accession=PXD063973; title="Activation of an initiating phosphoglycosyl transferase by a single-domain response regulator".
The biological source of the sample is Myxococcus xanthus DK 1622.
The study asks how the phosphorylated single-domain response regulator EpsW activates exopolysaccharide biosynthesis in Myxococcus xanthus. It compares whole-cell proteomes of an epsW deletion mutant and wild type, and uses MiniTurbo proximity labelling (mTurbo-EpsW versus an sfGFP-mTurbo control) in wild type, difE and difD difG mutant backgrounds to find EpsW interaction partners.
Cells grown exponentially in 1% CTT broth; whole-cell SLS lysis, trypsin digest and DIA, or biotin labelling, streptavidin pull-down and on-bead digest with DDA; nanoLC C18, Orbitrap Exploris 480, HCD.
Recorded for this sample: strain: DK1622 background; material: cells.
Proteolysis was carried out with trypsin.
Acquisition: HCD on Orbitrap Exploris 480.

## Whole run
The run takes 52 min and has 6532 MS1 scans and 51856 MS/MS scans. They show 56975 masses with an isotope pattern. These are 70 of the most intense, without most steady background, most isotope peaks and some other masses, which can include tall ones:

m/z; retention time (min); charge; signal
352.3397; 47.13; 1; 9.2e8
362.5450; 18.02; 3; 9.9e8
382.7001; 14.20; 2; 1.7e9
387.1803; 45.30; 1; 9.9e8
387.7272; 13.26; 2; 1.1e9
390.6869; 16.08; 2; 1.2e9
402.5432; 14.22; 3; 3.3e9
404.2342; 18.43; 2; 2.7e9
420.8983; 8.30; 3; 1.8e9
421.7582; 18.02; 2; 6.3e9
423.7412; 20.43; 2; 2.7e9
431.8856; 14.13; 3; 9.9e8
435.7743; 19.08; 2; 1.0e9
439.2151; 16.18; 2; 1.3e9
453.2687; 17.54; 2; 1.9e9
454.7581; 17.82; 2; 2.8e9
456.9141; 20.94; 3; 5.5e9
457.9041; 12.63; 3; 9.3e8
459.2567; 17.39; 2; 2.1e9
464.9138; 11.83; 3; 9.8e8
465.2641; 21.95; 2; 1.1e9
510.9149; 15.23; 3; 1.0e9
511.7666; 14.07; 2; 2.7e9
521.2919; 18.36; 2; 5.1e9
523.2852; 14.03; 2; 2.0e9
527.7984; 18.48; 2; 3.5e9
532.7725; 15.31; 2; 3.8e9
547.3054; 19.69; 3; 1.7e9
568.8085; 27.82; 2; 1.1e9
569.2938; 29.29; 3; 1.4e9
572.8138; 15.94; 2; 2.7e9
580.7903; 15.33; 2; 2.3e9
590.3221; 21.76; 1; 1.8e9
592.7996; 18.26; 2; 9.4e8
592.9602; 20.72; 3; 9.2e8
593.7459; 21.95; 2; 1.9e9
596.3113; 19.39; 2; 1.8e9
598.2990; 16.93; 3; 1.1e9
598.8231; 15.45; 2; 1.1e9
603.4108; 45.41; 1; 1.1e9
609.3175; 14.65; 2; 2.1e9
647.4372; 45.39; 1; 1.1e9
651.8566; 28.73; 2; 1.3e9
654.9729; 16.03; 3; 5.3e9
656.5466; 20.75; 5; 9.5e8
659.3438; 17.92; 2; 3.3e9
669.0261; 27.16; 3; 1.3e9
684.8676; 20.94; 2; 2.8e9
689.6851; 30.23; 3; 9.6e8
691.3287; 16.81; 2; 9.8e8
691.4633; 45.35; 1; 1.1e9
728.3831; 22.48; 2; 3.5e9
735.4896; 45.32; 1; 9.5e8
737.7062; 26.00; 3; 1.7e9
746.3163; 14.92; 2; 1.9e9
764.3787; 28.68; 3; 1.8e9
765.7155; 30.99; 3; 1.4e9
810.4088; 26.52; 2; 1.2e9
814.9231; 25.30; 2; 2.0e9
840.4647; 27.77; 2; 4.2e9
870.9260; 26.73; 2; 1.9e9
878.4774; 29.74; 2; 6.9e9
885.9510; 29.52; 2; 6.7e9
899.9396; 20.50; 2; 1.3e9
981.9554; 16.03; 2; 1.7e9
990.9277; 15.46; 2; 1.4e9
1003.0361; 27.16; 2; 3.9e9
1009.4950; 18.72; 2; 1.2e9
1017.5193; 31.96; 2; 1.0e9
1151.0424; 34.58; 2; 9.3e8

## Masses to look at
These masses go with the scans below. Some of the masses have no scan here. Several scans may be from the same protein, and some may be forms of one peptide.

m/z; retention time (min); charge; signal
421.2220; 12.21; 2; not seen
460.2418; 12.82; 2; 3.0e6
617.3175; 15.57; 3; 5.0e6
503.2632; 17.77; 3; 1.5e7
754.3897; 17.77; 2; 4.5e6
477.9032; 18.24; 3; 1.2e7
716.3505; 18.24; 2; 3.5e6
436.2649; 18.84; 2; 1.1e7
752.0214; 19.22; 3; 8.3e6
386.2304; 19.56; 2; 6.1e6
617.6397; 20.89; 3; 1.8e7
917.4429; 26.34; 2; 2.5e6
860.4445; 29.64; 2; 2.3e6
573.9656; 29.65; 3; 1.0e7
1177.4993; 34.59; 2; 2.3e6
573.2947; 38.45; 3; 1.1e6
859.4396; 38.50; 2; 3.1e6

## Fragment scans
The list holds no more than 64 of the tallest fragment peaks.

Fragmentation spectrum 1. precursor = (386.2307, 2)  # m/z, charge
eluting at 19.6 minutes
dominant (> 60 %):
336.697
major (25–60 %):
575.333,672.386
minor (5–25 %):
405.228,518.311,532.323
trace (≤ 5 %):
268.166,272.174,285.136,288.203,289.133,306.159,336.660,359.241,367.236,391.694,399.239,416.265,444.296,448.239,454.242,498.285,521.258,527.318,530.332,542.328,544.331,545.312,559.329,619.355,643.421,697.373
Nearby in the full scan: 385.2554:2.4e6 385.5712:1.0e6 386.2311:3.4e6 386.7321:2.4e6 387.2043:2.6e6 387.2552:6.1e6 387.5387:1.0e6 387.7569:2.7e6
Peak annotations: 306.159 is y2 +MR, 405.228 is y3 +V, 518.311 is y4 +L, 575.333 is y5 +G, 672.386 is y6 +P, 336.697 is y6++, 367.236 is b4, 289.133 is y2-NH3, 268.166 is internal PGL
Matches:
#1 VPGLVMR [firm]

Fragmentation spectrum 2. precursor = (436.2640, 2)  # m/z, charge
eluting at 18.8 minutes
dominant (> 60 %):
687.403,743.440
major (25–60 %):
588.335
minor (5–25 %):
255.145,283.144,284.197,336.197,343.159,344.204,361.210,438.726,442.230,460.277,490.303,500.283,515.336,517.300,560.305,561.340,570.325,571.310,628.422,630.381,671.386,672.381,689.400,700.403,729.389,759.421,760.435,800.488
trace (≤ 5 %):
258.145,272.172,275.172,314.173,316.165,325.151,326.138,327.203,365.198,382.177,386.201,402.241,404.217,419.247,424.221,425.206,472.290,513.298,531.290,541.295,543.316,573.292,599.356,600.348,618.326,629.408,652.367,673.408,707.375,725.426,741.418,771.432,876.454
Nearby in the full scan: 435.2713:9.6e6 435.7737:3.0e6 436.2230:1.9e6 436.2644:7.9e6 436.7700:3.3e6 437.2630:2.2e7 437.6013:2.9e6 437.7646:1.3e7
Peak annotations: 361.210 is y3 +DVK, 460.277 is y4 +V, 588.335 is y5 +Q, 687.403 is y6 +V, 344.204 is y6++, 800.488 is y7 +L, 284.197 is b3 +ALV, 725.426 is b7, 570.325 is y5-H2O, 571.310 is y5-NH3, 314.173 is internal VDV, 327.203 is internal VQV, 343.159 is internal QVD, 442.230 is internal VQVD
Matches:
#1 ALVQVDVK [good]
Further peaks fit a co-eluting peptide: LAQAPFVK (2+, m/z 437.26): 490.303 is y4, 561.340 is y5, 689.400 is y6, 760.435 is y7

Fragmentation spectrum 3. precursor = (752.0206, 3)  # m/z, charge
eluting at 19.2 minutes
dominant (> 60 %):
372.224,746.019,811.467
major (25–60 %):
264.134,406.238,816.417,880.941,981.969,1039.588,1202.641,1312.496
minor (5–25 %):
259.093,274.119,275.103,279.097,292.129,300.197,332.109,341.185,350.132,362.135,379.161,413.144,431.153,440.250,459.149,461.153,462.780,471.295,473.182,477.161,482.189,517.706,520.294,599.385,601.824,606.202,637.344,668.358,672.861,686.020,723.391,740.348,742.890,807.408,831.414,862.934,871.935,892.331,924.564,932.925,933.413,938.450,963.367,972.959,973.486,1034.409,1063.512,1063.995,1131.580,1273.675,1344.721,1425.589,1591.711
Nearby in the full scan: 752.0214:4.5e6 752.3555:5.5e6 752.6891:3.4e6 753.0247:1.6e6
Peak annotations: 372.224 is y3 +PQK, 471.295 is y4 +V, 599.385 is y5 +K, 300.197 is y5++, 811.467 is y7 +PD, 406.238 is y7++, 462.780 is y8++ +L, 1039.588 is y9 +D, 520.294 is y9++, 1202.641 is y10 +Y, 601.824 is y10++, 1273.675 is y11 +A, 637.344 is y11++, 1344.721 is y12 +A, 672.861 is y12++, 723.391 is y13++ +T, 816.417 is y15++ +EG, 880.941 is y16++ +E, 938.450 is y17++ +D, 981.969 is y18++ +S, 292.129 is b2 +QY, 379.161 is b3 +S, 742.890 is y14-H2O++, 807.408 is y15-H2O++, 871.935 is y16-H2O++, 972.959 is y18-H2O++, 274.119 is b2-H2O, 275.103 is b2-NH3, 362.135 is b3-NH3, 477.161 is b4-NH3, 606.202 is b5-NH3, 892.331 is b8-H2O, 963.367 is b9-H2O, 1034.409 is b10-H2O, 1312.496 is b12-H2O, 1425.589 is b13-H2O, 933.413 is b17-NH3++, 264.134 is a2, 746.019 is precursor-H2O+++, 259.093 is internal EE, 279.097 is internal YD, 332.109 is internal SDE, 350.132 is internal AYD, 440.250 is internal PDKV, 461.153 is internal SDEE
Matches:
#1 QYSDEEGTAAYDLPDKVPQK [firm]

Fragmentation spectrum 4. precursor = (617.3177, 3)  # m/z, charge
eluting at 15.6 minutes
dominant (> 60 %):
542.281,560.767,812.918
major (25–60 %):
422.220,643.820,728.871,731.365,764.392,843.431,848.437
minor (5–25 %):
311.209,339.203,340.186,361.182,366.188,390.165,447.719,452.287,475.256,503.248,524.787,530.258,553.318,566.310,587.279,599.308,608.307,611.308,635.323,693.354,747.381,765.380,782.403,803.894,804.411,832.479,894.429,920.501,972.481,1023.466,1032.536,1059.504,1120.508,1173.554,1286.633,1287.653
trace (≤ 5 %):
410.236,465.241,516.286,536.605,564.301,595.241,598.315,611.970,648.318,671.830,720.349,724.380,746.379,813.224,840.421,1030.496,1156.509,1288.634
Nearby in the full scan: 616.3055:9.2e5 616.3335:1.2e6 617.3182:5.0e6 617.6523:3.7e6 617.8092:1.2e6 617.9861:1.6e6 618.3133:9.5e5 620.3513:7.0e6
Peak annotations: 361.182 is y3 +GER, 746.379 is y6 +EQK, 843.431 is y7 +P, 422.220 is y7++, 972.481 is y8 +E, 1059.504 is y9 +S, 530.258 is y9++, 1173.554 is y10 +N, 587.279 is y10++, 1286.633 is y11 +L, 643.820 is y11++, 693.354 is y12++ +V, 728.871 is y13++ +A, 764.392 is y14++ +A, 812.918 is y15++ +P, 542.281 is y15+++, 848.437 is y16++ +A, 598.315 is y17+++ +P, 465.241 is b6, 804.411 is y15-NH3++, 765.380 is b16-NH3++, 339.203 is internal PAAV, 452.287 is internal PAAVL
Matches:
#1 GPAPAAVLNSEPEQKGER [firm]

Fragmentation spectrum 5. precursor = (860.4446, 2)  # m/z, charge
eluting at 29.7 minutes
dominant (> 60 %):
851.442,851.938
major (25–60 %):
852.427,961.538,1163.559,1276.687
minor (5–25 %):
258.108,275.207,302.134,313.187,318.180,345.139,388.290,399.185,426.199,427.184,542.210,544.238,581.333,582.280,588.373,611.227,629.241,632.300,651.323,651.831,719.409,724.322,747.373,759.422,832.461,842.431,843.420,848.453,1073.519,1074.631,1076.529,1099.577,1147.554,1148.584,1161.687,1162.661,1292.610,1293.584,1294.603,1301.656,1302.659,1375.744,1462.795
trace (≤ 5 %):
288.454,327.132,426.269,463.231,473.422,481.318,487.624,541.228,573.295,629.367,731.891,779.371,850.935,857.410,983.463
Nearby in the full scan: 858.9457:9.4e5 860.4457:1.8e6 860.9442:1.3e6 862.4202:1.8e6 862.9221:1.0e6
Peak annotations: 275.207 is y2 +KK, 388.290 is y3 +L, 588.373 is y5 +AE, 719.409 is y6 +M, 848.453 is y7 +E, 961.538 is y8 +L, 1074.631 is y9 +I, 581.333 is y10++ +S, 1276.687 is y11 +D, 1375.744 is y12 +V, 1462.795 is y13 +S, 731.891 is y13++, 258.108 is b2 +QE, 345.139 is b3 +S, 327.132 is b3-H2O, 426.199 is b4-H2O, 427.184 is b4-NH3, 541.228 is b5-H2O, 542.210 is b5-NH3, 629.241 is b6-NH3, 983.463 is b9-H2O, 851.442 is precursor-H2O++, 851.938 is precursor-NH3++, 302.134 is internal SVD
Matches:
#1 QESVDSILEMAELKK [firm]

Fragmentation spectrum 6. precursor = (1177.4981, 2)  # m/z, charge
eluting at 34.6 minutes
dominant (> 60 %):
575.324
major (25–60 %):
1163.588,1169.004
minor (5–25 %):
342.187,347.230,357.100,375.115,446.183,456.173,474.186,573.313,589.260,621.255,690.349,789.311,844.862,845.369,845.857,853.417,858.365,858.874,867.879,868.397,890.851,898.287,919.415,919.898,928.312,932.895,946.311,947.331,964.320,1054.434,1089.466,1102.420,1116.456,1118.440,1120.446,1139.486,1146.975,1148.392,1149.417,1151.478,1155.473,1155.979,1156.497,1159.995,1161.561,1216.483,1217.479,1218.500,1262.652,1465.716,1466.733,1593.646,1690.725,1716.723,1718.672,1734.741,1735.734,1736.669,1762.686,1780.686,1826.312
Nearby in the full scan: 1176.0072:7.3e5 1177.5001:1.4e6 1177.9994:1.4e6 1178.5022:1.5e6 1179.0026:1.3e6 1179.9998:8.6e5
Peak annotations: none
Matches: none found

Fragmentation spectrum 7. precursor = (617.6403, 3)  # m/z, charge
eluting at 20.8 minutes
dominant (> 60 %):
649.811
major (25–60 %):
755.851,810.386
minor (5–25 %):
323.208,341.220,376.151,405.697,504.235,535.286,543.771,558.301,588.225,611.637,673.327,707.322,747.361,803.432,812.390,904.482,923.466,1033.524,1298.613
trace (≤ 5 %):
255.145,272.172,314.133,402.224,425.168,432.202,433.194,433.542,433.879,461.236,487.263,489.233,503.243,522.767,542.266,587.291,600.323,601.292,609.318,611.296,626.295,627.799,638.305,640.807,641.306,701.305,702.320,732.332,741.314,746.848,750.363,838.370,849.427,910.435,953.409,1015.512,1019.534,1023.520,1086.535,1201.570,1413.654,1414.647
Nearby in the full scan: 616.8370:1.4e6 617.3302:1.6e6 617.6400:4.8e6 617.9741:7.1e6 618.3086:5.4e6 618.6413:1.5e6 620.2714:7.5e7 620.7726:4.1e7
Peak annotations: 272.172 is y2 +PR, 487.263 is y4 +NT, 558.301 is y5 +A, 673.327 is y6 +D, 810.386 is y7 +H, 405.697 is y7++, 923.466 is y8 +I, 1086.535 is y9 +Y, 543.771 is y9++, 1201.570 is y10 +D, 1298.613 is y11 +P, 649.811 is y11++, 707.322 is y12++ +D, 755.851 is y13++ +P, 504.235 is y13+++, 812.390 is y14++ +I, 341.220 is b3 +QVI, 255.145 is y2-NH3, 640.807 is y11-H2O++, 746.848 is y13-H2O++, 323.208 is b3-H2O, 535.286 is b5-H2O, 747.361 is b7-H2O, 910.435 is b8-H2O, 1023.520 is b9-H2O, 638.305 is b11-H2O++, 611.637 is precursor-H2O+++, 376.151 is internal PDY, 425.168 is internal PDPD, 489.233 is internal PDYI, 626.295 is internal PDYIH, 641.306 is y11-H2O++ isotope
Matches:
#1 QVIPDPDYIHDANTPR [firm]
Further peaks fit a co-eluting peptide: TTETPSLEMVK (2+, m/z 618.31): 433.194 is b4, 803.432 is y7, 904.482 is y8, 1033.524 is y9

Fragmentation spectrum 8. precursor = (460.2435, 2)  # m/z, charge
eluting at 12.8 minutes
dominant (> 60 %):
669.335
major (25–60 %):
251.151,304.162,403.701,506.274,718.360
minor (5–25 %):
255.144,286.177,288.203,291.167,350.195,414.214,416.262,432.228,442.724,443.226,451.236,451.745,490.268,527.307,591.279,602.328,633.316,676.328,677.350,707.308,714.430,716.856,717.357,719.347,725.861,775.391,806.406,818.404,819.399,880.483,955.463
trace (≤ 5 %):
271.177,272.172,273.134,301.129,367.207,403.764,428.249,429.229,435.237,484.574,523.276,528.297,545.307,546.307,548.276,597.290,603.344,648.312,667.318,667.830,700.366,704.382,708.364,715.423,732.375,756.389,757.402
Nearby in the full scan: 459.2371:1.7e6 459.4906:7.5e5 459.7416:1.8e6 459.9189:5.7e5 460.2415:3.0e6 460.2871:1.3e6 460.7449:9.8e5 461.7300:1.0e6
Peak annotations: 272.172 is y2 +PR, 435.237 is y3 +Y, 506.274 is y4 +A, 669.335 is y5 +Y, 403.701 is y6++ +H, 251.151 is b2 +LH, 414.214 is b3 +Y, 648.312 is b5 +AY, 255.144 is y2-NH3, 451.236 is precursor-H2O++, 273.134 is internal HY-CO, 301.129 is internal HY
Matches:
#1 LHYAYPR [firm]

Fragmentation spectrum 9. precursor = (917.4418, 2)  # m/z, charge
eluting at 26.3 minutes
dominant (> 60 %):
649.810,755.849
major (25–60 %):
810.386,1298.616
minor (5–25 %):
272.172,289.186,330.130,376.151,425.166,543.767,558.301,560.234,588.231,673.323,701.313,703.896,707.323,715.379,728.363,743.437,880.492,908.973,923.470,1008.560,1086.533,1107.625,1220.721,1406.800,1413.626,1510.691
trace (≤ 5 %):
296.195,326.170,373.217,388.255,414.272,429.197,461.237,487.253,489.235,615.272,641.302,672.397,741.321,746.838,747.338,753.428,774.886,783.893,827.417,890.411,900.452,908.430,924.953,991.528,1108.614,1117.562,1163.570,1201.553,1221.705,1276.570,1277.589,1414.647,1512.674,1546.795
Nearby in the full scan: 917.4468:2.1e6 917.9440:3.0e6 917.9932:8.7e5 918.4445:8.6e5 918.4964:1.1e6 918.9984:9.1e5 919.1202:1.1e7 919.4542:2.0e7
Compared with scan 7, this peptide measures about 17.03 Da lighter. Recurring here: that scan's y8, y9, y9++, y10, y11, y11++, y12++ and y13++.
Peak annotations: 272.172 is y2 +PR, 373.217 is y3 +T, 487.253 is y4 +N, 558.301 is y5 +A, 673.323 is y6 +D, 810.386 is y7 +H, 923.470 is y8 +I, 1086.533 is y9 +Y, 543.767 is y9++, 1201.553 is y10 +D, 1298.616 is y11 +P, 649.810 is y11++, 1413.626 is y12 +D, 707.323 is y12++, 1510.691 is y13 +P, 755.849 is y13++, 1276.570 is b11, 641.302 is y11-NH3++, 746.838 is y13-H2O++, 747.338 is y13-NH3++, 296.195 is a3, 908.430 is precursor-H2O++, 326.170 is internal IPD, 376.151 is internal PDY, 425.166 is internal PDPD, 489.235 is internal PDYI, 588.231 is internal PDPDY, 701.313 is internal PDPDYI, 741.321 is internal PDYIHD
Matches:
#1 (-17.03)-QVIPDPDYIHDANTPR [firm]
Further peaks fit a co-eluting peptide: EAEVWLVQHAGQVVAAK (2+, m/z 917.99): 289.186 is y3, 330.130 is b3, 388.255 is y4, 429.197 is b4, 615.272 is b5, 728.363 is b6, 743.437 is y8, 1008.560 is y10, 1107.625 is y11, 1546.795 is b14

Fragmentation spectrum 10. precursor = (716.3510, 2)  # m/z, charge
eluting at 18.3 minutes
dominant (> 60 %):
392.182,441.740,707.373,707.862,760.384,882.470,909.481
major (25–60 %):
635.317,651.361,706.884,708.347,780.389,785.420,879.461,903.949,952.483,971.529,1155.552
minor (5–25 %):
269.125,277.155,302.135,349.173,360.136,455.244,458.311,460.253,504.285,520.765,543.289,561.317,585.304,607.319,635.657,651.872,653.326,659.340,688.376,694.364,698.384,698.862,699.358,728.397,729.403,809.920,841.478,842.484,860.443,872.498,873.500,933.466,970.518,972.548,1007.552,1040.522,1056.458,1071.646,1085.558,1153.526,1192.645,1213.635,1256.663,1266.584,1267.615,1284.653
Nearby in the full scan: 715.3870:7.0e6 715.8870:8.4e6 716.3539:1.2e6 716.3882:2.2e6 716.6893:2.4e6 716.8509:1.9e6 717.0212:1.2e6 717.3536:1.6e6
Peak annotations: 349.173 is y3 +SDK, 585.304 is y5 +HV, 909.481 is y8 +PVQ, 455.244 is y8++, 1040.522 is y9 +M, 520.765 is y9++, 1155.552 is y10 +D, 277.155 is b2 +YL, 392.182 is b3 +D, 1153.526 is b10-NH3, 302.135 is internal VSD, 561.317 is internal PVQHV
Matches:
#1 YLDMPVQHVSDK [good]
Further peaks fit a co-eluting peptide: ERLVTELENQAK (2+, m/z 715.38): 460.253 is y4, 728.397 is b6, 841.478 is b7, 970.518 is b8

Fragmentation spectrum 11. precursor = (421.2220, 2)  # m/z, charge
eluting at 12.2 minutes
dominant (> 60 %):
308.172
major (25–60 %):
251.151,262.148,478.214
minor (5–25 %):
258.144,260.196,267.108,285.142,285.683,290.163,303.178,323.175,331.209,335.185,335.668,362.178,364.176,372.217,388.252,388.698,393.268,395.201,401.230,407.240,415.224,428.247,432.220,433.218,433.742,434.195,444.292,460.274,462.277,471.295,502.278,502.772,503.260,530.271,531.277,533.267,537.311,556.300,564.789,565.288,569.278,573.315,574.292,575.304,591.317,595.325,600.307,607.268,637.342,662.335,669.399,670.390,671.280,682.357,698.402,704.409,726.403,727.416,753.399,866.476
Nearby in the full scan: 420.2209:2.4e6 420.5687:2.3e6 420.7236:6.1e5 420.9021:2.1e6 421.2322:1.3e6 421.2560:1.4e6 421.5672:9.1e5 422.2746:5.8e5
Peak annotations: none
Matches: no confident match
Part of the spectrum fits: KEHIAIHEAGR (3+, m/z 420.90): 258.144 is b2, 303.178 is y3, 395.201 is b3, 432.220 is y4, 569.278 is y5, 753.399 is y7

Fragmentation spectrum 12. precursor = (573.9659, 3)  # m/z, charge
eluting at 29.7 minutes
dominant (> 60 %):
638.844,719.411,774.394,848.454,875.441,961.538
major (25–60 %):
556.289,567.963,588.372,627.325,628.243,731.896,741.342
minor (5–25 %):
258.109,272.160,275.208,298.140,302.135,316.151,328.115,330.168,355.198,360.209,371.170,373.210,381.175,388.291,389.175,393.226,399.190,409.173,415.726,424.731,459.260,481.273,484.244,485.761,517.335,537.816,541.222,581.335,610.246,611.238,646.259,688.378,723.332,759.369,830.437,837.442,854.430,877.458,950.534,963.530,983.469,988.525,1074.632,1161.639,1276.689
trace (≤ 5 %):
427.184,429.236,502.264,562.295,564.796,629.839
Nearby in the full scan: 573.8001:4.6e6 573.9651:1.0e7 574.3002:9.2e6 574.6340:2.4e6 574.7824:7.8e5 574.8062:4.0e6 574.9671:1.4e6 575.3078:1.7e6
Same neutral mass as scan 5, in a different charge state and at about the same time. Recurring here: scan 5's y5, y6, y7, y8, y9, y10++, y11 and y13++.
Peak annotations: 275.208 is y2 +KK, 388.291 is y3 +L, 517.335 is y4 +E, 588.372 is y5 +A, 719.411 is y6 +M, 360.209 is y6++, 848.454 is y7 +E, 424.731 is y7++, 961.538 is y8 +L, 481.273 is y8++, 1074.632 is y9 +I, 537.816 is y9++, 581.335 is y10++ +S, 1276.689 is y11 +D, 638.844 is y11++, 688.378 is y12++ +V, 731.896 is y13++ +S, 258.109 is b2 +QE, 830.437 is y7-H2O, 415.726 is y7-H2O++, 629.839 is y11-H2O++, 328.115 is b3-NH3, 427.184 is b4-NH3, 541.222 is b5-H2O, 741.342 is b7-H2O, 854.430 is b8-H2O, 983.469 is b9-H2O, 567.963 is precursor-H2O+++, 298.140 is internal ESV-H2O, 302.135 is internal SVD, 316.151 is internal ESV, 429.236 is internal DSIL
Matches:
#1 QESVDSILEMAELKK [firm]
Further peaks fit a co-eluting peptide: SAITFAYFAR (2+, m/z 573.80): 272.160 is b3, 373.210 is b4, 393.226 is y3, 556.289 is y4, 627.325 is y5, 774.394 is y6, 875.441 is y7, 988.525 is y8

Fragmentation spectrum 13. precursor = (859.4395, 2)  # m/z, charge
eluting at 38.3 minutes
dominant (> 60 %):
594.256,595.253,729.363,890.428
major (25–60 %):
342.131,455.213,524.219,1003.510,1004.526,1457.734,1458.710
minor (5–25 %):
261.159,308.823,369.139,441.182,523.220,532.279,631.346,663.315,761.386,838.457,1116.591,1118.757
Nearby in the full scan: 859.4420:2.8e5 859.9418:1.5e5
Peak annotations: 761.386 is y7, 890.428 is y8 +E, 1003.510 is y9 +I, 1116.591 is y10 +L, 729.363 is y13++ +PDE, 261.159 is b2 +IF, 342.131 is internal PDE, 455.213 is internal PDEL
Matches:
#1 IFPDELIEVMASEPK [good]

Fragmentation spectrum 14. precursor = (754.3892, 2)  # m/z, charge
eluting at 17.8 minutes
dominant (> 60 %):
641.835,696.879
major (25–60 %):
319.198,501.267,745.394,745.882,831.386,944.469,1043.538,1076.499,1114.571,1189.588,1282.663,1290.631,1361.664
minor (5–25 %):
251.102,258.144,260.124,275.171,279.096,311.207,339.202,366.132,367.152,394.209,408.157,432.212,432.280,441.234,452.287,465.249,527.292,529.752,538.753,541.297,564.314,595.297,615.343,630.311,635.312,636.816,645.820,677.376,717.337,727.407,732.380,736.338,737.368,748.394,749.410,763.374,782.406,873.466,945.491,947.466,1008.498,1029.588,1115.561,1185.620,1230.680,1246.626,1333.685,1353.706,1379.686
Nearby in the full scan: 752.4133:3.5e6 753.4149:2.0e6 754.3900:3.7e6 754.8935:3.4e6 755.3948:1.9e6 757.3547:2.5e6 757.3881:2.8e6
Compared with scan 4, this peptide measures about 342.17 Da lighter. Recurring here: scan 4's b6. Shifted by that mass: that scan's y7 to 501.267 (y4 here), y8 to 630.311 (y5 here), y9 to 717.337 (y6 here), y10 to 831.386 (y7 here), y11 to 944.469 (y8 here).
Peak annotations: 275.171 is y2 +QK, 501.267 is y4 +PE, 630.311 is y5 +E, 717.337 is y6 +S, 831.386 is y7 +N, 944.469 is y8 +L, 1043.538 is y9 +V, 1114.571 is y10 +A, 1185.620 is y11 +A, 1282.663 is y12 +P, 641.835 is y12++, 1353.706 is y13 +A, 394.209 is b5, 465.249 is b6 +A, 564.314 is b7 +V, 1361.664 is b14, 258.144 is y2-NH3, 745.394 is precursor-H2O++, 745.882 is precursor-NH3++, 339.202 is internal PAAV, 452.287 is internal PAAVL
Matches:
#1 GPAPAAVLNSEPEQK [firm]

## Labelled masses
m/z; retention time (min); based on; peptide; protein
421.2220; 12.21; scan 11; unassigned; -
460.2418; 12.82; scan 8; LHYAYPR; rimO
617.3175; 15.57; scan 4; GPAPAAVLNSEPEQKGER; Peptidase, M16 (Pitrilysin) family (Q1D625)
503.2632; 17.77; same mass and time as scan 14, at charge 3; GPAPAAVLNSEPEQK; Peptidase, M16 (Pitrilysin) family (Q1D625)
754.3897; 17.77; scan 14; GPAPAAVLNSEPEQK; Peptidase, M16 (Pitrilysin) family (Q1D625)
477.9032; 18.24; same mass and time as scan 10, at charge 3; YLDMPVQHVSDK; rimO
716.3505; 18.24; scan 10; YLDMPVQHVSDK; rimO
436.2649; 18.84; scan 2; ALVQVDVK; rimO
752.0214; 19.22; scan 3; QYSDEEGTAAYDLPDKVPQK; rimO
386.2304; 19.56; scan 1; VPGLVMR; rimO
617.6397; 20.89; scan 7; QVIPDPDYIHDANTPR; rimO
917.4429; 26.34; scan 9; (-17.03)-QVIPDPDYIHDANTPR; rimO
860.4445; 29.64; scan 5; QESVDSILEMAELKK; rimO
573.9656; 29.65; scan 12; QESVDSILEMAELKK; rimO
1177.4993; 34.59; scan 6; unassigned; -
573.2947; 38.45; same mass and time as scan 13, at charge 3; IFPDELIEVMASEPK; rimO
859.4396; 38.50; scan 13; IFPDELIEVMASEPK; rimO

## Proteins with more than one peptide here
- Scans 1, 2, 3, 5, 7, 8, 9, 10, 12 and 13: 8 peptides of Ribosomal protein uS12 methylthiotransferase RimO (rimO, Q1DC90). These scans cover residues 60-74, 126-141, 223-230, 234-255, 259-270, 295-301 and 335-354 of its 476 residues.
- Scans 4 and 14: 2 peptides of Peptidase, M16 (Pitrilysin) family (MXAN_3712, Q1D625). These scans cover residues 234-251 of its 437 residues.